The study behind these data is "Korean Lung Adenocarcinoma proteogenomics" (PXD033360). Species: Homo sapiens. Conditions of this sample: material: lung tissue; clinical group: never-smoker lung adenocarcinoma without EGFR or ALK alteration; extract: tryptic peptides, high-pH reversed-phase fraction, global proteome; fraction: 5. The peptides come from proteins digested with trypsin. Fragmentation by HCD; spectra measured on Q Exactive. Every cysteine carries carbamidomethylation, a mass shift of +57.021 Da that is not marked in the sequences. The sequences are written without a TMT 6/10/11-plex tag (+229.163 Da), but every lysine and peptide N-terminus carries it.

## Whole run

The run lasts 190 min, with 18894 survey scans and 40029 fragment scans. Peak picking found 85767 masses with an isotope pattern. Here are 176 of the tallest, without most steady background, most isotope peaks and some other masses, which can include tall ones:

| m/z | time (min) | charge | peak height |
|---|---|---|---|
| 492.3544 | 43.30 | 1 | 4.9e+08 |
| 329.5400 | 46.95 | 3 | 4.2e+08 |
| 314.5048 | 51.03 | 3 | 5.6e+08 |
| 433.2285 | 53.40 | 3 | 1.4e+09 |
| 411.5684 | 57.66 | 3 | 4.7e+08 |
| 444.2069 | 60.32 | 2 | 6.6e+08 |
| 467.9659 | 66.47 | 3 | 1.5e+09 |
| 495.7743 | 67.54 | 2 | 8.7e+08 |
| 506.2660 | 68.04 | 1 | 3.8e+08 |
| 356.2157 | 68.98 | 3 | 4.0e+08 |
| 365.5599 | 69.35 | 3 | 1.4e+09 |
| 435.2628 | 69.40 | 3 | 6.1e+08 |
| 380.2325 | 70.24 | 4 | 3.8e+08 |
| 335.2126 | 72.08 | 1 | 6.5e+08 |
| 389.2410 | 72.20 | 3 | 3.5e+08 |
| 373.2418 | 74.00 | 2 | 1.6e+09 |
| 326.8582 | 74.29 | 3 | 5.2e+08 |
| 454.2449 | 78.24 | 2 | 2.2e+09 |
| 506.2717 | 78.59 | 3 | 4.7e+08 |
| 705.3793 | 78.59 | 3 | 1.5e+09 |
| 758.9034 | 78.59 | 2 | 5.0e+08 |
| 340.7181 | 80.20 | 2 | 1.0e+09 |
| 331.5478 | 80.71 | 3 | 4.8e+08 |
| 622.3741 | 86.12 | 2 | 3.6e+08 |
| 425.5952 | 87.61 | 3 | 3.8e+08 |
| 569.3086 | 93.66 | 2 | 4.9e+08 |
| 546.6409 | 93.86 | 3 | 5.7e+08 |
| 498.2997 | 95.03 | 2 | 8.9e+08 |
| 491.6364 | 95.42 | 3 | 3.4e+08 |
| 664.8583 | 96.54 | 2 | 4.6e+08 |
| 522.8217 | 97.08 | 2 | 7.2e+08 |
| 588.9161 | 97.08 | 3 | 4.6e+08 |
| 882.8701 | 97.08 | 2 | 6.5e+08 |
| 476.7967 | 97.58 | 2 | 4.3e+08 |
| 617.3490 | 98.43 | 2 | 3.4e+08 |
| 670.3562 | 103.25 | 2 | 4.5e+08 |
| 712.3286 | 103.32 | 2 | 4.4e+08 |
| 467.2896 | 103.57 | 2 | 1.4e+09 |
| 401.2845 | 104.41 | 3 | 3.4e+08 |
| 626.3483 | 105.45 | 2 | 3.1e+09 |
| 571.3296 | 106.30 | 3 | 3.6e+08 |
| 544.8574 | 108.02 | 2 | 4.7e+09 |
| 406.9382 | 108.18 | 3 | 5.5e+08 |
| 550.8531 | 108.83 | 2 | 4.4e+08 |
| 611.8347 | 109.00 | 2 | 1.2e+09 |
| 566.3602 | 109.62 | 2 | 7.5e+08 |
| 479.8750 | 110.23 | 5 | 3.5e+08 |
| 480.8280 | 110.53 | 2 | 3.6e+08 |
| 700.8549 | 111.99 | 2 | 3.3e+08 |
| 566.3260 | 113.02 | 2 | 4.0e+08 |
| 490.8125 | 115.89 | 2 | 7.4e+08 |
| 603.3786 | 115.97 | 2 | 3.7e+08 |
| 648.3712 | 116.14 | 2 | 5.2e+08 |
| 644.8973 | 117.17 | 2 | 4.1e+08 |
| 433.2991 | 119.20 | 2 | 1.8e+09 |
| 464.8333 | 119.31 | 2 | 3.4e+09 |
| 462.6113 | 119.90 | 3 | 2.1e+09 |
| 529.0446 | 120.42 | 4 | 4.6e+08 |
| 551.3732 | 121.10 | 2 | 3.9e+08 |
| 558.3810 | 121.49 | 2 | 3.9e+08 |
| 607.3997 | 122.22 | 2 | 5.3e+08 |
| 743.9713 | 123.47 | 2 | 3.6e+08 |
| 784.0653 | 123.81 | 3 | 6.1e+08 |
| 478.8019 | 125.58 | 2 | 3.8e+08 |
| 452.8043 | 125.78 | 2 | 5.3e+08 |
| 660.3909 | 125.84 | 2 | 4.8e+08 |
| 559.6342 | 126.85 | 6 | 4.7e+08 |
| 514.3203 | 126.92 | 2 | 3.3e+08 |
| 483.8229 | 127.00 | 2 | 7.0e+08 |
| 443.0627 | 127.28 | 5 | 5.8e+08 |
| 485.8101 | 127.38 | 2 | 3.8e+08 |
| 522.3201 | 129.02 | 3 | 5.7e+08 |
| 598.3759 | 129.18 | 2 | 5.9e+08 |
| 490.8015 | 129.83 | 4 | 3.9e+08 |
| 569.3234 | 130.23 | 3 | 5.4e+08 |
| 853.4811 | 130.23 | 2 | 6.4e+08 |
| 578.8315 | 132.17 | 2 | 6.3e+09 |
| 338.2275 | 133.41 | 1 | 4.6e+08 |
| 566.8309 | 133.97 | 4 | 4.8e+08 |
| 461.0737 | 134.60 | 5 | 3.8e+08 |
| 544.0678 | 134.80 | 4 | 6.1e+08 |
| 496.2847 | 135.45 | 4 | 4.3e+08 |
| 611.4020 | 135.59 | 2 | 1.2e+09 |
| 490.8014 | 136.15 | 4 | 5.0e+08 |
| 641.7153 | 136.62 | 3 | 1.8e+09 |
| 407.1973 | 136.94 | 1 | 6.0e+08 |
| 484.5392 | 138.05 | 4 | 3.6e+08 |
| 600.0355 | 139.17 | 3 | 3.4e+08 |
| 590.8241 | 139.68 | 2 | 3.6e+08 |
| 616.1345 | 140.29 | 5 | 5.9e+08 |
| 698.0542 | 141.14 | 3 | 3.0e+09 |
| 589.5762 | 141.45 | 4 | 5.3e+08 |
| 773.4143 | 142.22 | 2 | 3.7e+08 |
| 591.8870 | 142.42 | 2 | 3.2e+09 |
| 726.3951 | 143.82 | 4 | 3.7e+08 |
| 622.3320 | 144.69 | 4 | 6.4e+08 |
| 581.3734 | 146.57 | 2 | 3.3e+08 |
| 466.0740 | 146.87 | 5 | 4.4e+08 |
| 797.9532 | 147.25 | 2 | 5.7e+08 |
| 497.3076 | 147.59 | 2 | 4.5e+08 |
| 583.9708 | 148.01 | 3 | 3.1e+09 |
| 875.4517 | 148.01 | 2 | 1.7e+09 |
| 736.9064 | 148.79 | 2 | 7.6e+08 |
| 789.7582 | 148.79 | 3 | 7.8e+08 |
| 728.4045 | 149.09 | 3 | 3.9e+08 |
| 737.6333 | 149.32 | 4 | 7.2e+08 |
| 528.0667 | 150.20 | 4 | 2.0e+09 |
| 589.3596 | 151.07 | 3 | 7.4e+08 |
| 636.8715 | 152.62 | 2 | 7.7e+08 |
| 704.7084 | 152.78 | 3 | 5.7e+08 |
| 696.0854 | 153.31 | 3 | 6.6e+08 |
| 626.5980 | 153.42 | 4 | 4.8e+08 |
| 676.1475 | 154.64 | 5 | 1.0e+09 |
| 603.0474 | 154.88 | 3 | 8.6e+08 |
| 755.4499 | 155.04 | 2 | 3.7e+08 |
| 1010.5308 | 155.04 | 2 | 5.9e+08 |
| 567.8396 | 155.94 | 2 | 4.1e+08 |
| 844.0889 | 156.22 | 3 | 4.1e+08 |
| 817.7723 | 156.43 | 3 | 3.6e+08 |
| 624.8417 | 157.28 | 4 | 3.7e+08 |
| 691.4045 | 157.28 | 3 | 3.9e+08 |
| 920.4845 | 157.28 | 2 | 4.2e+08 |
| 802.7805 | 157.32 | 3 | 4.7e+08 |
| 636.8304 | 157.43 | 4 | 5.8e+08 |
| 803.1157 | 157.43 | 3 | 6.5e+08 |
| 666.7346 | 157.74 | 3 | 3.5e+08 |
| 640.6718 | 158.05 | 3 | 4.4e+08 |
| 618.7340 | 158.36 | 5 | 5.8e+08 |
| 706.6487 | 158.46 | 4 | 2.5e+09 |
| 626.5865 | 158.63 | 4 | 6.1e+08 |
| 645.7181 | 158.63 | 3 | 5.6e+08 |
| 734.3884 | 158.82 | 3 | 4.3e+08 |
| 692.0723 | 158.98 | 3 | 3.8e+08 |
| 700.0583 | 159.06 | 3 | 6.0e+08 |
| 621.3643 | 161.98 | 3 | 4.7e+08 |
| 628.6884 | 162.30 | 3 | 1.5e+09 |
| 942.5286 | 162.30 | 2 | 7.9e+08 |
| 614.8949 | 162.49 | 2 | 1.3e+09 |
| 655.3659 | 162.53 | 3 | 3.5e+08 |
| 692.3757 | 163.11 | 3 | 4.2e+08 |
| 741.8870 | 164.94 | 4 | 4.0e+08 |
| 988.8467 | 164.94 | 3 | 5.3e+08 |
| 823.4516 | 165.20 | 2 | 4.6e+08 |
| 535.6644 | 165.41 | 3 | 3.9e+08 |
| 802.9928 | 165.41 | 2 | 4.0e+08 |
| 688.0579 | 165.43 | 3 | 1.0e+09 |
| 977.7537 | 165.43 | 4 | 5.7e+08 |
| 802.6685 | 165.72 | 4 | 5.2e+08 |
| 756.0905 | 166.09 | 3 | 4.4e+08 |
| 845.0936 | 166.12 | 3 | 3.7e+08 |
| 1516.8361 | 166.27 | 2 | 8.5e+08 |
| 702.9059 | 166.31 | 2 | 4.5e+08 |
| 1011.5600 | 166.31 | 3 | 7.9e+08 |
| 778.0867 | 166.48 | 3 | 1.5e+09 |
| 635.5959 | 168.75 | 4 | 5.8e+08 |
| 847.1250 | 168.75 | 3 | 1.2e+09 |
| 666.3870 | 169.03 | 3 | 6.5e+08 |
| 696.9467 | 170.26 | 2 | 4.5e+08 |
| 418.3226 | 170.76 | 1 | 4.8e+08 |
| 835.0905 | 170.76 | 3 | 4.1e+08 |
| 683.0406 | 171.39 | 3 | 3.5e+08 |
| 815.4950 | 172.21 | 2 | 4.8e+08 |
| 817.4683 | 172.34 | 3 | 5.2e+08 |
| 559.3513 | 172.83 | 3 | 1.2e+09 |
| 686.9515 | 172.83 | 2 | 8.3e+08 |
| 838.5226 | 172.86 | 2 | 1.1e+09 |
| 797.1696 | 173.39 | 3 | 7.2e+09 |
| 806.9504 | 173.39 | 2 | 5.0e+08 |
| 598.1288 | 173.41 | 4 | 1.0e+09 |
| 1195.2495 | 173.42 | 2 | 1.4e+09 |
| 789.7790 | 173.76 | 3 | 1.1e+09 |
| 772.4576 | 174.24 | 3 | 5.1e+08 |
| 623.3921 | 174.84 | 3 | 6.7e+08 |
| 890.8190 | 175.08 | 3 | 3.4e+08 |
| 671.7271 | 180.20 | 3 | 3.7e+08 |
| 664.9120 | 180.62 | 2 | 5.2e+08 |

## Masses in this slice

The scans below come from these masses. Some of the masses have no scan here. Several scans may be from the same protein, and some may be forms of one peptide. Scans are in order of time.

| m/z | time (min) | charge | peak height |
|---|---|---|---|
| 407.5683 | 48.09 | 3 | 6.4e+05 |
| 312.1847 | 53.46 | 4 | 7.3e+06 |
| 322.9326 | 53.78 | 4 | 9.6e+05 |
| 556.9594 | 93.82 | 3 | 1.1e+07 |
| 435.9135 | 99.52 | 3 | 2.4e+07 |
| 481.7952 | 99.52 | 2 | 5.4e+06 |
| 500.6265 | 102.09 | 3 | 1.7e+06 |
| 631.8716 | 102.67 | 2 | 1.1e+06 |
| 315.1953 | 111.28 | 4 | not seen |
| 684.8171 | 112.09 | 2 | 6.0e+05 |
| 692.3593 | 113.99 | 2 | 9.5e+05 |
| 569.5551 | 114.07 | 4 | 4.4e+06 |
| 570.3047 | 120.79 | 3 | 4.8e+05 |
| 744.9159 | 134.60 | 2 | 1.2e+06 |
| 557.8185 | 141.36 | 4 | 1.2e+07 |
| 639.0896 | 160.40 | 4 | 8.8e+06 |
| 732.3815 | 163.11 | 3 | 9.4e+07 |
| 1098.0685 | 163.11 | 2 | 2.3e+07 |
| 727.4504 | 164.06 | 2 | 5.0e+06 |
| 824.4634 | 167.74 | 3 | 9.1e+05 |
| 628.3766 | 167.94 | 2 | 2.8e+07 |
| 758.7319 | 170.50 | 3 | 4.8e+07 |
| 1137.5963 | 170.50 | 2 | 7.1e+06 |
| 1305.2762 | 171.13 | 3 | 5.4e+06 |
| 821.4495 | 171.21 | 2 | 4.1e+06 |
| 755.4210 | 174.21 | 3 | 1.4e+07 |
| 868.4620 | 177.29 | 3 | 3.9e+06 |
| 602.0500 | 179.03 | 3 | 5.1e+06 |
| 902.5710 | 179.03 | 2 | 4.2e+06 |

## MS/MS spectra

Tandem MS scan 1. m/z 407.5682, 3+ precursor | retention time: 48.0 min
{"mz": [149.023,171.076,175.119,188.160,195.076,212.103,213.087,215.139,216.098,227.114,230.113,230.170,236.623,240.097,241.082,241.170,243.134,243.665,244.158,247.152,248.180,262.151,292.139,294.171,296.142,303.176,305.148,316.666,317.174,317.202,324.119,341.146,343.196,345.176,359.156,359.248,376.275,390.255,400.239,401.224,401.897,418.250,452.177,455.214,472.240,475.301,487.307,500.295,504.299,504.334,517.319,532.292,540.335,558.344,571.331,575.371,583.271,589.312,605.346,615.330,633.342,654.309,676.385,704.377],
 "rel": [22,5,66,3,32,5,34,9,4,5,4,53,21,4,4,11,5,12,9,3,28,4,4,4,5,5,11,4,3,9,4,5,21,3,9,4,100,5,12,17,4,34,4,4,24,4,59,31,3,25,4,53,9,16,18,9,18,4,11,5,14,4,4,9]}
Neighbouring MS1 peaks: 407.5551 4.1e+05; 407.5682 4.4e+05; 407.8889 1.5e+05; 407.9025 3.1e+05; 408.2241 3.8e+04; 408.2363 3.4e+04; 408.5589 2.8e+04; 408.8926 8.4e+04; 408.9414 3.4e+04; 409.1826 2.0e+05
Proposed sequence: STNTAVSRR, 0.98
Explained peaks: y_1 175.119, whole tag 230.170, b_1 317.202, a_2 390.255, b_2-H2O 400.239, y_3-NH3 401.224, prec-NH3^3+ 401.897, b_2 418.250, y_4-NH3 500.295, a_3 504.299, y_4 517.319, b_3 532.292, y_5-NH3 571.331, a_4 605.346, b_4-H2O 615.330, b_4 633.342, a_5 676.385, b_5 704.377

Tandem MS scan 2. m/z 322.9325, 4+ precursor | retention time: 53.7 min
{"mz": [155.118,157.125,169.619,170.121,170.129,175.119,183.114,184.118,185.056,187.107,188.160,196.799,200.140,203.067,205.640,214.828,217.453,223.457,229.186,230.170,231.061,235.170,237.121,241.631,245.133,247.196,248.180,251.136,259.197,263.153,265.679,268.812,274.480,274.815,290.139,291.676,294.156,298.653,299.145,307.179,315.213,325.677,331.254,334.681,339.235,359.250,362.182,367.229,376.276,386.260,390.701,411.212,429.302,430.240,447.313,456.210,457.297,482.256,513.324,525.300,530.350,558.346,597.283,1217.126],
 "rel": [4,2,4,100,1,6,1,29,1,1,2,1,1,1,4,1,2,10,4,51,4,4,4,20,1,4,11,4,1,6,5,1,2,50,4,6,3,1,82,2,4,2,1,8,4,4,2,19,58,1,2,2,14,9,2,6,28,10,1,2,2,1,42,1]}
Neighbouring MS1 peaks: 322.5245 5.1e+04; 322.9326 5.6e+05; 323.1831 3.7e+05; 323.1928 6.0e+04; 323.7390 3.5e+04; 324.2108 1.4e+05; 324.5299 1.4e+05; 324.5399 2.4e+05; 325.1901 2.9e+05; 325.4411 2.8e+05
Proposed sequence: unassigned

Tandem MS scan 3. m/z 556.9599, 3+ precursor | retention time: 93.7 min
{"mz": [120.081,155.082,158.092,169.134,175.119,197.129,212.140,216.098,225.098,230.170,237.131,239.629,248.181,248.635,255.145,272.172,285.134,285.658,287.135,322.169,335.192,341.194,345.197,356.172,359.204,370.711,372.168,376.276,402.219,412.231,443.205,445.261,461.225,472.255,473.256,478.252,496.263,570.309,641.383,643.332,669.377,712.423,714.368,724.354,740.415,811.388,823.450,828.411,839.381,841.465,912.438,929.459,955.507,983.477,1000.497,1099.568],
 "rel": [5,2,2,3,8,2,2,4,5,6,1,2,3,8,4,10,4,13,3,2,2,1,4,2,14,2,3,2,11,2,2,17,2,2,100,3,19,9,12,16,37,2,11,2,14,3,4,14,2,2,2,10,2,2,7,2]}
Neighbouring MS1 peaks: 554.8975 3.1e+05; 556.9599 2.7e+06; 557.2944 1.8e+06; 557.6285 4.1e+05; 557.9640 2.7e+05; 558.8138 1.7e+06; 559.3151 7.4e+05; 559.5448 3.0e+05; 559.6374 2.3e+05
Proposed sequence: DGAPVATNAFHSPR, 0.99
Explained peaks: Imm-F 120.081, y_1-NH3 158.092, int. PV-CO 169.134, y_1 175.119, int. PV 197.129, int. TN 216.098, int. HS 225.098, whole tag 230.170, y_4-H2O^2+ 239.629, y_4^2+ 248.635, y_2-NH3 255.145, y_2 272.172, int. FH 285.134, int. ATN 287.135, y_5^2+ 322.169, y_3-H2O 341.194, b_1 345.197, int. AFH 356.172, y_3 359.204, int. FHS 372.168, b_2 402.219, int. AFHS 443.205, a_3 445.261, b_3 473.256, y_4-H2O 478.252, y_4 496.263, b_4 570.309, a_5 641.383, y_5 643.332, b_5 669.377, a_6 712.423, y_6 714.368, b_6 740.415, y_7-NH3 811.388, b_7-H2O 823.450, y_7 828.411, b_7 841.465, y_8-NH3 912.438, y_8 929.459, b_8 955.507, y_9-NH3 983.477, y_9 1000.497, y_10 1099.568

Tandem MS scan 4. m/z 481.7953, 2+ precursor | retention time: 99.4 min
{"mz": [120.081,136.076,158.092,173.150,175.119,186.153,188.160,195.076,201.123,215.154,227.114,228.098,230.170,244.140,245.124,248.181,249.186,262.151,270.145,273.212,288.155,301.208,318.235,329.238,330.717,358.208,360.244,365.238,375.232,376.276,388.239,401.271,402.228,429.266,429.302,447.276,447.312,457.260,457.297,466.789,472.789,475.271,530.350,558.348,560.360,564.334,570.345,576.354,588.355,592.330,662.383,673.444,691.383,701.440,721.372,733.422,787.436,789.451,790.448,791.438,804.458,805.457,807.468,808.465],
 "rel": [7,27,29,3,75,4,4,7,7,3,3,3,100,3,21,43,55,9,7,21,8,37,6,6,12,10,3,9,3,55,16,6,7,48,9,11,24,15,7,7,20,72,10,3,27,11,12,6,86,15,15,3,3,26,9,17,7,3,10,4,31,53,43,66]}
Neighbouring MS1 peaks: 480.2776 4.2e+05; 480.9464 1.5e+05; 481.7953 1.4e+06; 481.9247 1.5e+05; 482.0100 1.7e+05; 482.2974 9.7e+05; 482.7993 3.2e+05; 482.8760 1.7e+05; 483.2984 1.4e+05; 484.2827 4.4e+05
Proposed sequence: ASSLLSR, 0.98
Explained peaks: y_1-NH3 158.092, y_1 175.119, whole tag 230.170, y_2-H2O 244.140, y_2-NH3 245.124, y_2 262.151, int. SSL-H2O 270.145, a_1 273.212, int. SSL 288.155, b_1 301.208, y_3-NH3 358.208, a_2 360.244, y_3 375.232, b_2 388.239, a_3 447.276, b_3-H2O 457.260, prec-H2O^2+ 472.789, b_3 475.271, a_4 560.360, b_4-H2O 570.345, b_4 588.355, y_6 662.383, a_5 673.444, b_5 701.440

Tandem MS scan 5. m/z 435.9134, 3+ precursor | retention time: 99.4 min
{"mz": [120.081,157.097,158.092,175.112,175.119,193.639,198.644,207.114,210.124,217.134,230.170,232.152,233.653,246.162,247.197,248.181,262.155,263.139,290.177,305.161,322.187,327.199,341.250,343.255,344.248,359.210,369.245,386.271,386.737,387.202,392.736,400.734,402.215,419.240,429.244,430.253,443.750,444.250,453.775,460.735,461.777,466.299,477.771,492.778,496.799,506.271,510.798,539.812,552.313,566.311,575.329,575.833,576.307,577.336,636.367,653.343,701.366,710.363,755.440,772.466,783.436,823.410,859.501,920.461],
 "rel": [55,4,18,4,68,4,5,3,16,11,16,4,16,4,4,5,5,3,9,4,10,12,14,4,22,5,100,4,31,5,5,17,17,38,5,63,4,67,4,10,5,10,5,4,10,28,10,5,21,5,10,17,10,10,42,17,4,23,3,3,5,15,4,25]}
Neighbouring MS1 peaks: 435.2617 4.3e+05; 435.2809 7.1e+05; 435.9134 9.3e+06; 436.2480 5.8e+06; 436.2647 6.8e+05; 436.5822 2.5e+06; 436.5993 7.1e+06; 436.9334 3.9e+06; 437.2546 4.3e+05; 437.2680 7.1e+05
Proposed sequence: AVRM[Oxidation]PSPFR, 0.80
Explained peaks: Imm-F 120.081, y_1-NH3 158.092, y_1 175.119, y_3^2+ 210.124, whole tag 230.170, y_2-NH3 305.161, y_2 322.187, b_5^2+ 400.734, y_3-NH3 402.215, y_3 419.240, b_6^2+ 444.250, b_7^2+ 492.778, y_4 506.271, b_8^2+ 566.311, b_5-NH3 783.436

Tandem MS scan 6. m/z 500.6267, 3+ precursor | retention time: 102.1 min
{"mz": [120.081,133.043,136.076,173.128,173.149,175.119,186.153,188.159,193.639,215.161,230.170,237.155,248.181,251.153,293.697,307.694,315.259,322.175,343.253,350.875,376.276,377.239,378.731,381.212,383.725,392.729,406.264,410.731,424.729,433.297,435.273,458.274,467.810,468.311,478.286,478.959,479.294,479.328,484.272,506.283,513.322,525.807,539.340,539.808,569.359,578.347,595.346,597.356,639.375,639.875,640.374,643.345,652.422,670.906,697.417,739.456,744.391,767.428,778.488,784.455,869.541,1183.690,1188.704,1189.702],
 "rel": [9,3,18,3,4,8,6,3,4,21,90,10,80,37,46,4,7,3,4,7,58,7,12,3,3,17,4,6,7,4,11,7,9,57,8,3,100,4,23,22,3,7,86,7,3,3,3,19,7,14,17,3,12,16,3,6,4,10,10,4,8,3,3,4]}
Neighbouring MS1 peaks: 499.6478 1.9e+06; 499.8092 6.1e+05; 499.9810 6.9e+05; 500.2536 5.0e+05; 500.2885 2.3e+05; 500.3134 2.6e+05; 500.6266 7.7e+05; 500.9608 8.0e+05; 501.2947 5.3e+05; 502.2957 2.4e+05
Proposed sequence: RDIM[Oxidation]SIYK, 0.99
Explained peaks: Imm-Y 136.076, b_1^2+ 193.639, whole tag 230.170, b_2^2+ 251.153, b_3^2+ 307.694, y_1 376.276, b_4^2+ 381.212, b_5^2+ 424.729, prec-CH4SO^3+ 479.294, b_2-NH3 484.272, y_2 539.340, b_3-NH3 597.356, y_3 652.422, b_4-CH4SO 697.417, y_4 739.456, b_4-NH3 744.391, b_5-CH4SO 784.455

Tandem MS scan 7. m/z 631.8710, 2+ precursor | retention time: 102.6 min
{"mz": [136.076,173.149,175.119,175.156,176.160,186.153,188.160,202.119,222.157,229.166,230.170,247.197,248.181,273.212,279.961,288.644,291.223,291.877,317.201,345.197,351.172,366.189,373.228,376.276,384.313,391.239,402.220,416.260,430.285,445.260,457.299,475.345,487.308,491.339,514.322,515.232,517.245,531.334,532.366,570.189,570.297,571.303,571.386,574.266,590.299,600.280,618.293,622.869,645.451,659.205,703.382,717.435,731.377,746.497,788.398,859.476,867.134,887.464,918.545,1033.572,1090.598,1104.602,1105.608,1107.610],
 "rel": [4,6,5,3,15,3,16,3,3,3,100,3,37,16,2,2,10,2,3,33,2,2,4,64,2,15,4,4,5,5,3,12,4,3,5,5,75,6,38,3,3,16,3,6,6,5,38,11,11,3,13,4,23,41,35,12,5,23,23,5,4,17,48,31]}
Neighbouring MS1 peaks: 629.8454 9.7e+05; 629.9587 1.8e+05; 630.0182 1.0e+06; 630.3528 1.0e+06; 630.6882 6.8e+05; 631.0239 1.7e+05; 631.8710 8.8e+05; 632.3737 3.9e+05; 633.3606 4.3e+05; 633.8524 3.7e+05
Proposed sequence: DGDTIGVK, 0.99
Explained peaks: whole tag 230.170, a_1 317.201, b_1 345.197, y_1 376.276, b_2 402.220, y_2 475.345, b_3 517.245, y_3 532.366, a_4 590.299, b_4-H2O 600.280, b_4 618.293, prec-H2O^2+ 622.869, y_4 645.451, a_5 703.382, b_5 731.377, y_5 746.497, b_6 788.398, a_7 859.476, b_7 887.464, y_7 918.545

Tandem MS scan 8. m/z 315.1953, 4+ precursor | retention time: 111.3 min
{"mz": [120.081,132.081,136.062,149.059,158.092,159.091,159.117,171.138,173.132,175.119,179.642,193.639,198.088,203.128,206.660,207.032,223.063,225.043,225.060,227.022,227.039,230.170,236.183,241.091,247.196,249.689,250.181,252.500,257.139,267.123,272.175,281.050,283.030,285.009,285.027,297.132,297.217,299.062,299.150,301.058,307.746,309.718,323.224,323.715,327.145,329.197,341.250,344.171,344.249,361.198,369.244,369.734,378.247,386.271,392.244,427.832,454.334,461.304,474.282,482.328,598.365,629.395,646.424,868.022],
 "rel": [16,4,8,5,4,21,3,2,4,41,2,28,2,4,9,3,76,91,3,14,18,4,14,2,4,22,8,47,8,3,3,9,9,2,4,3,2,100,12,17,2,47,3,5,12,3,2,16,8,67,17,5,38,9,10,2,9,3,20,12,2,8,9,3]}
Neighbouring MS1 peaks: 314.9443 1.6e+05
Proposed sequence: RIFHLWR selected as M+1, 0.99
Explained peaks: Imm-F 120.081, y_1-NH3 158.092, Imm-W 159.091, y_1 175.119, b_1^2+ 193.639, whole tag 230.170, b_2^2+ 250.181, b_3^2+ 323.715, y_2-NH3 344.171, y_2 361.198, b_1 386.271, b_4^2+ 392.244, y_3 474.282, b_2-NH3 482.328, b_3-NH3 629.395, b_3 646.424

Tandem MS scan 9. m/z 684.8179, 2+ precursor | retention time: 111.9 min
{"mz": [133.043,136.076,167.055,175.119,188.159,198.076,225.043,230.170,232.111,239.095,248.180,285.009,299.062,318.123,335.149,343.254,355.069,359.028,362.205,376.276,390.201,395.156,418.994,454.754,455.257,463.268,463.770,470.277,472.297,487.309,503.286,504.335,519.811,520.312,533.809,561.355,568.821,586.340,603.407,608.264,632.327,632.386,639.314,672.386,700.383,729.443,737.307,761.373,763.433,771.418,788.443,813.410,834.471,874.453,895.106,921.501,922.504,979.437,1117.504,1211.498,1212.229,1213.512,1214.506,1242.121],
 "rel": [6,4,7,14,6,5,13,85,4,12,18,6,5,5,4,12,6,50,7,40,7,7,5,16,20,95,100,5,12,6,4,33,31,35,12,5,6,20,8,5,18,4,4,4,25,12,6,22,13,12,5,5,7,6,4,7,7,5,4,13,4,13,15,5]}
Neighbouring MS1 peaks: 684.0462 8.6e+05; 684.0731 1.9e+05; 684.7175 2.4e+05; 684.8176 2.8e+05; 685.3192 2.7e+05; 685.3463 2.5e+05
Proposed sequence: CLEELCCR, 0.90
Explained peaks: Imm-C(cam) 133.043, y_1 175.119, whole tag 230.170, y_2-NH3 318.123, y_2 335.149, a_1 362.205, b_1 390.201, b_2 503.286, y_4 608.264, b_3 632.327, y_5 737.307, b_4 761.373, b_5 874.453, y_7 979.437

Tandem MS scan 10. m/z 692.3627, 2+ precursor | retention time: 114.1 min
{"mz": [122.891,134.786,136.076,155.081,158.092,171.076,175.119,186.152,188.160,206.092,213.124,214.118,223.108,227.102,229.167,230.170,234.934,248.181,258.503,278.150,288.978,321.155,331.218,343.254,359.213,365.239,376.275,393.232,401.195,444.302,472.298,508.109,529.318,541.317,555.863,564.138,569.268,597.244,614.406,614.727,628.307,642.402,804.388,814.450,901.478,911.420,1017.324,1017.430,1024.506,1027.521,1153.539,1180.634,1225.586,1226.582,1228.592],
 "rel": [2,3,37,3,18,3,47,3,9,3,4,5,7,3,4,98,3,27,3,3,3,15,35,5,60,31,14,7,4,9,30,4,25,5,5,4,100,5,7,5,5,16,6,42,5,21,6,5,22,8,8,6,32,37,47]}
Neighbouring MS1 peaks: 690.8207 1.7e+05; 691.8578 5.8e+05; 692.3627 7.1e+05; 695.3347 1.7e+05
Proposed sequence: ELGLGDSGSYR selected as M+1, 0.99
Explained peaks: Imm-Y 136.076, y_1-NH3 158.092, y_1 175.119, whole tag 230.170, y_2-NH3 321.155, a_1 331.218, b_1 359.213, a_2 444.302, b_2 472.298, b_3 529.318, y_5 569.268, a_4 614.406, b_4 642.402, b_6 814.450, b_7 901.478, y_9 911.420, y_10 1024.506, b_9-H2O 1027.521

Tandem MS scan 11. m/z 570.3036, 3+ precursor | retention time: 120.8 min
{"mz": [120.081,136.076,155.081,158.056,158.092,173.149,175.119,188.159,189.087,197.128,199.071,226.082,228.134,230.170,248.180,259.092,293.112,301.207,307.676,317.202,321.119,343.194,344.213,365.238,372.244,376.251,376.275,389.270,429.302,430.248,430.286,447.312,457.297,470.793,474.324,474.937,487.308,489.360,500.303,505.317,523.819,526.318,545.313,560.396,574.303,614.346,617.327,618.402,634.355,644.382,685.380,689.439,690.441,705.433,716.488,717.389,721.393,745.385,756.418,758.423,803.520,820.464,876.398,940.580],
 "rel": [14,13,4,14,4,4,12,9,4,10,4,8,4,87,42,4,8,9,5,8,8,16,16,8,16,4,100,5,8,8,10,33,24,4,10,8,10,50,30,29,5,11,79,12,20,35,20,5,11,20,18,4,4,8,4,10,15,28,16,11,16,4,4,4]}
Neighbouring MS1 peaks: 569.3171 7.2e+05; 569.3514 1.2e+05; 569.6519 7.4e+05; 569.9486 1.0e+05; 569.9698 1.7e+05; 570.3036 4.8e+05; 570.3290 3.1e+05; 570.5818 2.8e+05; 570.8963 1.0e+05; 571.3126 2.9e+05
Proposed sequence: NLCQLESEEK selected as M+1, 0.99
Explained peaks: whole tag 230.170, b_1 344.213, y_1 376.275, a_2 429.302, b_2 457.297, y_2-H2O 487.308, y_2 505.317, b_3 617.327, y_3 634.355, a_4 717.389, y_4 721.393, b_4 745.385

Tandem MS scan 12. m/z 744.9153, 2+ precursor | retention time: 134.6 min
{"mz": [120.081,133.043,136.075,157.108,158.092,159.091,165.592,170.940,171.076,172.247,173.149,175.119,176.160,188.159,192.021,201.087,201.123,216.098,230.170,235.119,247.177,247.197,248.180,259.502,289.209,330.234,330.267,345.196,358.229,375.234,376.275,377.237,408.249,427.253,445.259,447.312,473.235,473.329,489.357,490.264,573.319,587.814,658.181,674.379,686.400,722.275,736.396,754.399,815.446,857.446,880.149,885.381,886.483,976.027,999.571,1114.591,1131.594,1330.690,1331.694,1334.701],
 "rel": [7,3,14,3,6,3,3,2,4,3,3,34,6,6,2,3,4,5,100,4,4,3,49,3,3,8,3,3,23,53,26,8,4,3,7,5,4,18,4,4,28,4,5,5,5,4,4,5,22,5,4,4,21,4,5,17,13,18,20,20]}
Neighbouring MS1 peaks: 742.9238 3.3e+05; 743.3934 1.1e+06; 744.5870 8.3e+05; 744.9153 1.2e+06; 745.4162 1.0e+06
Proposed sequence: QSQLEALDSLR, 0.99
Explained peaks: y_1-H2O 157.108, y_1-NH3 158.092, y_1 175.119, whole tag 230.170, a_1 330.234, b_1 358.229, y_3 375.234, b_2-H2O 427.253, b_2 445.259, y_4-NH3 473.235, y_4 490.264, b_3 573.319, y_6 674.379, b_4 686.400, prec-NH3^2+ 736.396, b_5 815.446, b_6 886.483, b_7 999.571, b_8 1114.591, y_10 1131.594

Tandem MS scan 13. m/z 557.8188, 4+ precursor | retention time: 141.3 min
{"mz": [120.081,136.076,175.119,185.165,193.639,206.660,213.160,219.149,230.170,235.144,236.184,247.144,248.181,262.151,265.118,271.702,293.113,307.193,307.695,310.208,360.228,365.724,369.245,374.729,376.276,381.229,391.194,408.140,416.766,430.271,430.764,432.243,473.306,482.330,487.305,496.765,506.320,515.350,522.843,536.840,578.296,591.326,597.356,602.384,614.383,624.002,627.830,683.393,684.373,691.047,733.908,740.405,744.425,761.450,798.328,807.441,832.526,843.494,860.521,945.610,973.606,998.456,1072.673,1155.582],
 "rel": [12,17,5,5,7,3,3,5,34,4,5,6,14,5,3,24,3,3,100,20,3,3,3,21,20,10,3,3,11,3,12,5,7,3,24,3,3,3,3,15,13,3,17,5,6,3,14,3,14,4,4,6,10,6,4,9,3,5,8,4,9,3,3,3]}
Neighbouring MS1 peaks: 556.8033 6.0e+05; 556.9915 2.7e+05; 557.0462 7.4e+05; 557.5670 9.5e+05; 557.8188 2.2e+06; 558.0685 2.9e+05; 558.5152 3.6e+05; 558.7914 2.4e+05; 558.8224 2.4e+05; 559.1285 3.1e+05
Proposed sequence: unknown

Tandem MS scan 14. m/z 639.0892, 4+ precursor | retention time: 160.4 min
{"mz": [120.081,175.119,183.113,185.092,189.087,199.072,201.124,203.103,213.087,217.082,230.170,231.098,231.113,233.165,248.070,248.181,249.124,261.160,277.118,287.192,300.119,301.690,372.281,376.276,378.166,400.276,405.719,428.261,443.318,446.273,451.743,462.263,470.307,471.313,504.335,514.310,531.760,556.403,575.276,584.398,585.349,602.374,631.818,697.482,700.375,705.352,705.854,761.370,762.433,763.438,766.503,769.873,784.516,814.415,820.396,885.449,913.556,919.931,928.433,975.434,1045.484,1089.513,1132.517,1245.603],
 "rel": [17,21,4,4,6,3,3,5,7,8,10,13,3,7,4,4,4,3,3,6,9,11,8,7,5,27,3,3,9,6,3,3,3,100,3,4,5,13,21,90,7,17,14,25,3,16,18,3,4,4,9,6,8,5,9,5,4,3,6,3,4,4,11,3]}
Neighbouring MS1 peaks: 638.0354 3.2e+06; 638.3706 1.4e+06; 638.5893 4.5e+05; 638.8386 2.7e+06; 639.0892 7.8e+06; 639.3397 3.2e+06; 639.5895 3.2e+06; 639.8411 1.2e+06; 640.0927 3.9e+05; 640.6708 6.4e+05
Proposed sequence: GLAILSETEFLSCANDASIRR selected as M+1, 0.99
Explained peaks: Imm-F 120.081, y_1 175.119, int. LS-H2O 183.113, int. SE-CO 189.087, int. SE-H2O 199.072, int. LS 201.124, int. ET-CO 203.103, int. ET-H2O 213.087, int. SE 217.082, whole tag 230.170, int. ET 231.098, int. FL-CO 233.165, int. SC 248.070, int. EF-CO 249.124, int. FL 261.160, int. EF 277.118, b_1 287.192, y_5^2+ 301.690, a_2 372.281, int. TEF 378.166, b_2 400.276, int. ASIR 428.261, a_3 443.318, y_8^2+ 451.743, b_3 471.313, y_4-NH3 514.310, y_9^2+ 531.760, a_4 556.403, y_10^2+ 575.276, b_4 584.398, y_5-NH3 585.349, y_5 602.374, y_11^2+ 631.818, b_5 697.482, y_6-NH3 700.375, y_12^2+ 705.352, y_12^2+ 13C 705.854, b_6-H2O 766.503, y_13^2+ 769.873, b_6 784.516, y_7-NH3 814.415, y_14^2+ 820.396, y_8-NH3 885.449, b_7 913.556, y_16^2+ 928.433, y_9-NH3 1045.484, y_10-NH3 1132.517, y_11-NH3 1245.603

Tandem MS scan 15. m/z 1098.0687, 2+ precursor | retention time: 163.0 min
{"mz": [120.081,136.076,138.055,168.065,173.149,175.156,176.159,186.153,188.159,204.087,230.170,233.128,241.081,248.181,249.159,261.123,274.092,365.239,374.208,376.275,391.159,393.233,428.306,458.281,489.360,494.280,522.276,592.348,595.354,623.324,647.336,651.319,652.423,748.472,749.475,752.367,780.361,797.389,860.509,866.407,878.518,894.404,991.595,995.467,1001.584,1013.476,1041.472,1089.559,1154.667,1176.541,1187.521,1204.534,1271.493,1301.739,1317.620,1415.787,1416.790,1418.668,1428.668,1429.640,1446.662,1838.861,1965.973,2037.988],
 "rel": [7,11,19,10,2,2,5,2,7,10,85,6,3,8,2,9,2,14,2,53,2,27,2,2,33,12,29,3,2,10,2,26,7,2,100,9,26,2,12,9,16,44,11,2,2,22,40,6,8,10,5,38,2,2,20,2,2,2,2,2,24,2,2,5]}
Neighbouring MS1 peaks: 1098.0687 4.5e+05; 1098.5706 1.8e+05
Proposed sequence: YEEENFYLEPYLK, 0.99
Explained peaks: Imm-F 120.081, Imm-Y 136.076, whole tag 230.170, int. PY-CO 233.128, int. PY 261.123, a_1 365.239, int. PYL 374.208, y_1 376.275, int. ENF 391.159, b_1 393.233, y_2 489.360, a_2 494.280, b_2 522.276, a_3 623.324, b_3 651.319, y_3 652.423, y_4 749.475, a_4 752.367, b_4 780.361, y_5-H2O 860.509, a_5 866.407, y_5 878.518, b_5 894.404, y_6 991.595, a_6 1013.476, b_6 1041.472, prec-NH3^2+ 1089.559, y_7 1154.667, a_7 1176.541, b_7 1204.534, y_8 1301.739, b_8 1317.620, y_9 1415.787, y_9 13C 1416.790, a_9 1418.668, b_9-NH3 1429.640, b_9 1446.662

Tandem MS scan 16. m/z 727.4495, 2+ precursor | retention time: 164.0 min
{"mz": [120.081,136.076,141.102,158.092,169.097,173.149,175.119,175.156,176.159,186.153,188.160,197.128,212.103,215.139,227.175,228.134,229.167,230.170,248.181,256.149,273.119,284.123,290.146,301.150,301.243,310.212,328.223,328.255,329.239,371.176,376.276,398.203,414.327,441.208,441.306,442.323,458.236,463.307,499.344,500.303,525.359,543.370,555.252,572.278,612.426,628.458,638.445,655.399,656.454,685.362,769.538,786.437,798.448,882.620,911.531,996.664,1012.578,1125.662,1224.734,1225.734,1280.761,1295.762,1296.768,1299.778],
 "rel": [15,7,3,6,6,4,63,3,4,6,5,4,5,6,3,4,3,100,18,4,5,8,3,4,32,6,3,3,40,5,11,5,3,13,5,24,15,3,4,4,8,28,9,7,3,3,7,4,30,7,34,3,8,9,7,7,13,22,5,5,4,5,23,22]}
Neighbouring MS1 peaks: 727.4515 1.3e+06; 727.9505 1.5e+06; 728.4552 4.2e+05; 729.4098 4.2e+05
Proposed sequence: VLTILINPADR, 0.99
Explained peaks: int. PA-CO 141.102, y_1-NH3 158.092, int. PA 169.097, y_1 175.119, int. LT-H2O 197.128, int. NP 212.103, int. LT 215.139, int. IL 227.175, int. IN 228.134, whole tag 230.170, y_2-NH3 273.119, int. PAD 284.123, y_2 290.146, a_1 301.243, int. LTI-H2O 310.212, int. LTI 328.223, b_1 329.239, a_2 414.327, y_4-NH3 441.208, int. LTIL 441.306, b_2 442.323, y_4 458.236, b_3-H2O 525.359, b_3 543.370, y_5-NH3 555.252, y_5 572.278, a_4 628.458, b_4-H2O 638.445, b_4 656.454, y_6 685.362, b_5 769.538, y_7 798.448, b_6 882.620, y_8 911.531, b_7 996.664, y_9 1012.578, y_10 1125.662

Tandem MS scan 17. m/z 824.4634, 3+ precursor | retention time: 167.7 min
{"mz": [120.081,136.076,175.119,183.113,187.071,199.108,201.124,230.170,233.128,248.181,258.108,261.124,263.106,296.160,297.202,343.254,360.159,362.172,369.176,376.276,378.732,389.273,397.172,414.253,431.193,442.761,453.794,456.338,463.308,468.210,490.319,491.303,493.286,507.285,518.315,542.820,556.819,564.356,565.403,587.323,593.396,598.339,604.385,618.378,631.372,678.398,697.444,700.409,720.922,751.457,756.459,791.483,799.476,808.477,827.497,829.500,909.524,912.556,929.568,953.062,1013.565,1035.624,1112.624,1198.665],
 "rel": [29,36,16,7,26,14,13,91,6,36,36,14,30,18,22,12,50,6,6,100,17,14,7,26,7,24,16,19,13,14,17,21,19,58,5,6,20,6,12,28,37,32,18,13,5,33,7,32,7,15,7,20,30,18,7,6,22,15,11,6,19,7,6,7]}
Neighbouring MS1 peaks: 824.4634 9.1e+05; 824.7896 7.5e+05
Proposed sequence: LLHYAGEVTYSVTGFLDK, 0.90
Explained peaks: Imm-F 120.081, Imm-Y 136.076, int. VT-H2O 183.113, int. GE 187.071, int. VT 201.124, whole tag 230.170, int. AGE 258.108, b_3^2+ 297.202, b_1 343.254, y_1 376.276, b_4^2+ 378.732, b_5^2+ 414.253, b_6^2+ 442.761, b_2 456.338, y_2 491.303, b_7^2+ 507.285, b_8^2+ 556.819, a_3 565.403, b_3 593.396, b_9-H2O^2+ 598.339, y_3 604.385, y_4 751.457, b_4 756.459, y_5 808.477, b_5 827.497, y_6 909.524, b_7 1013.565, b_8 1112.624

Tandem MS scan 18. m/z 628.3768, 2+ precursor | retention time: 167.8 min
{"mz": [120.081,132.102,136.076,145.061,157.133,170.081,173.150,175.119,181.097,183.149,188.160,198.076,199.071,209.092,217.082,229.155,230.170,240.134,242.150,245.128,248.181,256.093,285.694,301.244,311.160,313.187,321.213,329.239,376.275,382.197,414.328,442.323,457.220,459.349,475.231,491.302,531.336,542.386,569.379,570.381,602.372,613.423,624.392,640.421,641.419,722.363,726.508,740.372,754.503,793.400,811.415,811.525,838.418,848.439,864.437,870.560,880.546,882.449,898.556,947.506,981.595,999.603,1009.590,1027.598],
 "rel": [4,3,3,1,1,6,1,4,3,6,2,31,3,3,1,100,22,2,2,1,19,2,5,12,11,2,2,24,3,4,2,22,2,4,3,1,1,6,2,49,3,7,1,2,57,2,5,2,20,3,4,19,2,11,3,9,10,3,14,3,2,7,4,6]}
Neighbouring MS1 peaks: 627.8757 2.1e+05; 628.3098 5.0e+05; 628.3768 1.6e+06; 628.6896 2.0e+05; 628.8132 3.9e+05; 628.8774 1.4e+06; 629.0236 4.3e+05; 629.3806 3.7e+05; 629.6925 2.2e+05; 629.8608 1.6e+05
Proposed sequence: VLQALGSEPI, 0.99
Explained peaks: y_1 132.102, int. GS 145.061, int. SE-H2O 199.071, int. SE 217.082, y_2 229.155, whole tag 230.170, int. LQ 242.150, a_1 301.244, int. LQA 313.187, b_1 329.239, a_2 414.328, b_2 442.323, a_3 542.386, b_3 570.381, a_4 613.423, b_4-NH3 624.392, b_4 641.419, a_5 726.508, b_5 754.503, b_6 811.525, a_7 870.560, b_7-H2O 880.546, b_7 898.556, a_8 999.603, b_8-H2O 1009.590, b_8 1027.598

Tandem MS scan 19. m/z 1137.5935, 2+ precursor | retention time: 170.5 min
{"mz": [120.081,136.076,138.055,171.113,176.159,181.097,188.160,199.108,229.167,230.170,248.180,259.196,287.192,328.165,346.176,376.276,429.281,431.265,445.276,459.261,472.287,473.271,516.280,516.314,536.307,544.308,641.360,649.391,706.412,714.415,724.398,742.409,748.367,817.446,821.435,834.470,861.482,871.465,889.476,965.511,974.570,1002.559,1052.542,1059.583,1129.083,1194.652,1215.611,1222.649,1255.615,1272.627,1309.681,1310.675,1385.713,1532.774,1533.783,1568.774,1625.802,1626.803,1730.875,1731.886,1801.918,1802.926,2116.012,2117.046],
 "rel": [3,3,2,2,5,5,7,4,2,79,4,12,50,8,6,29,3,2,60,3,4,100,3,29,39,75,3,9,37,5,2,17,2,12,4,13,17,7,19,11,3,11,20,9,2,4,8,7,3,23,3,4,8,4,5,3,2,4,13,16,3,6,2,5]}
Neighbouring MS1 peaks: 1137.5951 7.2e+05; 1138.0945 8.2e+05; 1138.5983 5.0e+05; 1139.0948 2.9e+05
Proposed sequence: GWAPTFLGYSMQGLCK, 0.99
Explained peaks: Imm-F 120.081, Imm-Y 136.076, int. LG 171.113, int. PT-H2O 181.097, int. PT 199.108, whole tag 230.170, a_1 259.196, b_1 287.192, int. PTF-H2O 328.165, int. PTF 346.176, y_1 376.276, a_2 445.276, int. PTFL 459.261, b_2 473.271, int. PTFLG 516.280, a_3 516.314, y_2 536.307, b_3 544.308, b_4 641.360, y_3 649.391, y_4 706.412, a_5 714.415, b_5-H2O 724.398, b_5 742.409, y_5-NH3 817.446, y_5 834.470, a_6 861.482, b_6-H2O 871.465, b_6 889.476, y_6 965.511, a_7 974.570, b_7 1002.559, y_7 1052.542, b_8 1059.583, prec-NH3^2+ 1129.083, a_9 1194.652, y_8 1215.611, b_9 1222.649, y_9 1272.627, b_10 1309.681, b_10 13C 1310.675, y_10 1385.713, y_11 1532.774, y_11 13C 1533.783, b_12 1568.774, b_13 1625.802, y_13 1730.875, y_13 13C 1731.886, y_14 1801.918, y_14 13C 1802.926

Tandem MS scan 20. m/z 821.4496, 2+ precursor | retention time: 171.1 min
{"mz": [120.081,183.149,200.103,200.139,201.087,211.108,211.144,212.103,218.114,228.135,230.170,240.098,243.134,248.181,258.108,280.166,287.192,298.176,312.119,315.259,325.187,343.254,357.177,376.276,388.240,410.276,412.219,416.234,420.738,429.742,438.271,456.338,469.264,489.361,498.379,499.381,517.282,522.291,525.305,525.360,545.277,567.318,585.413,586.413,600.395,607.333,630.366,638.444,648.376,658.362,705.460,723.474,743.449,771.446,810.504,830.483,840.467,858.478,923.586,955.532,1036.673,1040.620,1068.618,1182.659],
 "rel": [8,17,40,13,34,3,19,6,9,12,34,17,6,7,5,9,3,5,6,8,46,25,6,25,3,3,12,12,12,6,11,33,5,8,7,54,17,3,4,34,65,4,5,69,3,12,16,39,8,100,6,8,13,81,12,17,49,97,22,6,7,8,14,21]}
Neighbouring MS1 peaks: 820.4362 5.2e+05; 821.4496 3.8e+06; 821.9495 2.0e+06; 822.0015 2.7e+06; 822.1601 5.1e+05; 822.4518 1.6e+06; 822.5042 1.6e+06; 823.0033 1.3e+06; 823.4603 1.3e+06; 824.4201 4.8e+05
Proposed sequence: GEELLSPLNLEQA, 0.99
Explained peaks: int. PL-CO 183.149, y_2-H2O 200.103, int. LN-CO 200.139, y_2-NH3 201.087, int. PL 211.144, y_2 218.114, int. LN 228.135, whole tag 230.170, int. EQ-H2O 240.098, int. EL 243.134, int. EQ 258.108, int. LSP-H2O 280.166, b_1 287.192, int. LSP 298.176, int. PLN 325.187, int. NLE 357.177, a_2 388.240, int. SPLN 412.219, b_2 416.234, int. PLNL 438.271, a_3 517.282, b_3 545.277, int. PLNLE 567.318, a_4 630.366, b_4 658.362, a_5 743.449, b_5 771.446, a_6 830.483, b_6-H2O 840.467, b_6 858.478, b_7 955.532, a_8 1040.620, b_8 1068.618, b_9 1182.659

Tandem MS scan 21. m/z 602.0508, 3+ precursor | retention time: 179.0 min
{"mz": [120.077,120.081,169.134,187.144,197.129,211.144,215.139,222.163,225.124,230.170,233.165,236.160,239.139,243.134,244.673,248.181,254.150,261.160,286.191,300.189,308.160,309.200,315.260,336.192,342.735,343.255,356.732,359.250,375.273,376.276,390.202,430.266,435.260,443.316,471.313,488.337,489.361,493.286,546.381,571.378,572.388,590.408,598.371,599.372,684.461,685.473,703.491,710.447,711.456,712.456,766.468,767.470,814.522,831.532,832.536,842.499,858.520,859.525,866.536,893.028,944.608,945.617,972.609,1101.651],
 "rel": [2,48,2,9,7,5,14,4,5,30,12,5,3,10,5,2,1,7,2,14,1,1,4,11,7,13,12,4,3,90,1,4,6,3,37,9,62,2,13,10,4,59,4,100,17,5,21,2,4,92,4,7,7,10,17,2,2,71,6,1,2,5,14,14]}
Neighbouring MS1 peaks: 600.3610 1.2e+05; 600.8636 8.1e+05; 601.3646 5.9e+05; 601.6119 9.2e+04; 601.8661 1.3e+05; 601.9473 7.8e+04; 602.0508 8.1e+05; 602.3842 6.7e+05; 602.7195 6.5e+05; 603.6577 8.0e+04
Proposed sequence: LQQLFIELTLK, 0.60 or LQQIFIELTLK, 0.40
The sequence fits with Ile and with Leu.
Explained peaks (top candidate): Imm-F 120.081, int. LT-CO 187.144, int. LT-H2O 197.129, int. LT 215.139, int. IE-H2O 225.124, whole tag 230.170, int. LF-CO 233.165, int. IE 243.134, int. LF 261.160, a_1 315.260, b_1 343.255, y_1-NH3 359.250, y_1 376.276, int. FIE 390.202, a_2 443.316, b_2 471.313, y_2 489.361, a_3 571.378, y_3 590.408, b_3 599.372, a_4 684.461, y_4 703.491, b_4 712.456, y_5-H2O 814.522, a_5 831.532, y_5 832.536, b_5-NH3 842.499, b_5 859.525, a_6 944.608, y_6 945.617, b_6 972.609, b_7 1101.651

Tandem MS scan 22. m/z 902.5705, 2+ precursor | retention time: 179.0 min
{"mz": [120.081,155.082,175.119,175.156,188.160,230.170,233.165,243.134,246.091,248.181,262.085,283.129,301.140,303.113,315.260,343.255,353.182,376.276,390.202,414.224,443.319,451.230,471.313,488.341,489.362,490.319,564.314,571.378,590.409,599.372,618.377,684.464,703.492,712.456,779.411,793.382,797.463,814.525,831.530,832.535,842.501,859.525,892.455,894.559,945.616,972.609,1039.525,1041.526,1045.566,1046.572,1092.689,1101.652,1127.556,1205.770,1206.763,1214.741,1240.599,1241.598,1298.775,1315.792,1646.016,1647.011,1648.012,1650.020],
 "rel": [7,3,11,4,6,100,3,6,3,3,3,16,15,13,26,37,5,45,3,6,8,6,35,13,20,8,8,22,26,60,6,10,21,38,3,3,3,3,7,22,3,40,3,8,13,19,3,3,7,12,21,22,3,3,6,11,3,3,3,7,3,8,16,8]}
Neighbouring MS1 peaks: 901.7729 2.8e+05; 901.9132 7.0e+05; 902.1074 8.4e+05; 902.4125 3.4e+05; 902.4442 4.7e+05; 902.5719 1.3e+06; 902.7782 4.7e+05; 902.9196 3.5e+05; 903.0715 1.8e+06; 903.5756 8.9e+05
Proposed sequence: LQQLFIELTLK, 0.60 or LQQIFIELTLK, 0.40
The sequence fits with Ile and with Leu.
Explained peaks (top candidate): Imm-F 120.081, whole tag 230.170, int. IE 243.134, a_1 315.260, b_1 343.255, y_1 376.276, int. FIE 390.202, a_2 443.319, b_2 471.313, y_2 489.362, a_3 571.378, y_3 590.409, b_3 599.372, a_4 684.464, y_4 703.492, b_4 712.456, y_5-H2O 814.525, a_5 831.530, y_5 832.535, b_5-NH3 842.501, b_5 859.525, y_6 945.616, b_6 972.609, y_7 1092.689, b_7 1101.652, y_8 1205.770, b_8 1214.741, b_9 1315.792

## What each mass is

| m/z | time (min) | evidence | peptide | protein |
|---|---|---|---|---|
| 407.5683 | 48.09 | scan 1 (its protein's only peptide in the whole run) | STNTAVSRR | ARGLU1 (rests on one peptide) |
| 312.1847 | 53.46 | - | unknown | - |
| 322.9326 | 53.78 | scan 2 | unknown | - |
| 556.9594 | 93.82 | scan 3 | DGAPVATNAFHSPR | PIGS |
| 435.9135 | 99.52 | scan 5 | AVRM[Oxidation]PSPFR (uncertain) | ITPRID2, if the peptide is right |
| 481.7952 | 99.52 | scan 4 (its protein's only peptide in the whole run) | ASSLLSR | PRRC2A (rests on one peptide) |
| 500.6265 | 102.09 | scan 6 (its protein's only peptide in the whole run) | RDIM[Oxidation]SIYK | UBE2Z (rests on one peptide) |
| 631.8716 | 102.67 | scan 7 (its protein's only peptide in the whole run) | DGDTIGVK | USP40 (rests on one peptide) |
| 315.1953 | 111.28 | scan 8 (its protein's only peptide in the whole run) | RIFHLWR selected as M+1 | MYO1B (rests on one peptide) |
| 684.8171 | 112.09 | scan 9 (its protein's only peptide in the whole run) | CLEELCCR | P2RX7 (rests on one peptide) |
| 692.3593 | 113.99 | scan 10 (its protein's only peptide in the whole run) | ELGLGDSGSYR selected as M+1 | SIGLEC1 (rests on one peptide) |
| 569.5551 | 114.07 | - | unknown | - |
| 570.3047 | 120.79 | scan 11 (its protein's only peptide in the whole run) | NLCQLESEEK selected as M+1 | USP40 (rests on one peptide) |
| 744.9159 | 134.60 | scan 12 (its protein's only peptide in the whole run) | QSQLEALDSLR | SBNO2 (rests on one peptide) |
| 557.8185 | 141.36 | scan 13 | unknown | - |
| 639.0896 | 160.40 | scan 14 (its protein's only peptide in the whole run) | GLAILSETEFLSCANDASIRR selected as M+1 | PLAA (rests on one peptide) |
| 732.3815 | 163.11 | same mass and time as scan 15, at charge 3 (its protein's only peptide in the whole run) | YEEENFYLEPYLK | UQCRB (rests on one peptide) |
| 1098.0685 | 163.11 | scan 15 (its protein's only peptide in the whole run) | YEEENFYLEPYLK | UQCRB (rests on one peptide) |
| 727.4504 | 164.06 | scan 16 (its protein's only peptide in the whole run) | VLTILINPADR | NDST1 (rests on one peptide) |
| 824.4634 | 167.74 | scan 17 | LLHYAGEVTYSVTGFLDK | MYO1C |
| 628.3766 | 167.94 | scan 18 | VLQALGSEPI | MYO1C |
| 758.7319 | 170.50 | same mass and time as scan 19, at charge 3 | GWAPTFLGYSMQGLCK | SLC25A3 |
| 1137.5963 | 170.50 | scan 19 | GWAPTFLGYSMQGLCK | SLC25A3 |
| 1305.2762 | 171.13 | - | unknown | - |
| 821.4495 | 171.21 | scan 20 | GEELLSPLNLEQA | MYO1C |
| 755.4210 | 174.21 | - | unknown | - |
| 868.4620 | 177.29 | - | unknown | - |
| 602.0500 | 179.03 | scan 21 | LQQLFIELTLK (I or L uncertain) | MYO1C (or a close relative) |
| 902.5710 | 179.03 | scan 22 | LQQLFIELTLK (I or L uncertain) | MYO1C (or a close relative) |

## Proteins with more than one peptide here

- Scans 7 and 11: 2 peptides of Ubiquitin carboxyl-terminal hydrolase 40 (USP40, Q9NVE5). These scans cover residues 755-764 and 1160-1167 of its 1235 residues.
- Scans 17, 18, 20, 21 and 22: 4 peptides of Unconventional myosin-Ic (MYO1C, O00159). These scans cover residues 362-374, 445-455, 544-561 and 910-919 of its 1063 residues. 1 of the peptides could also come from a close relative.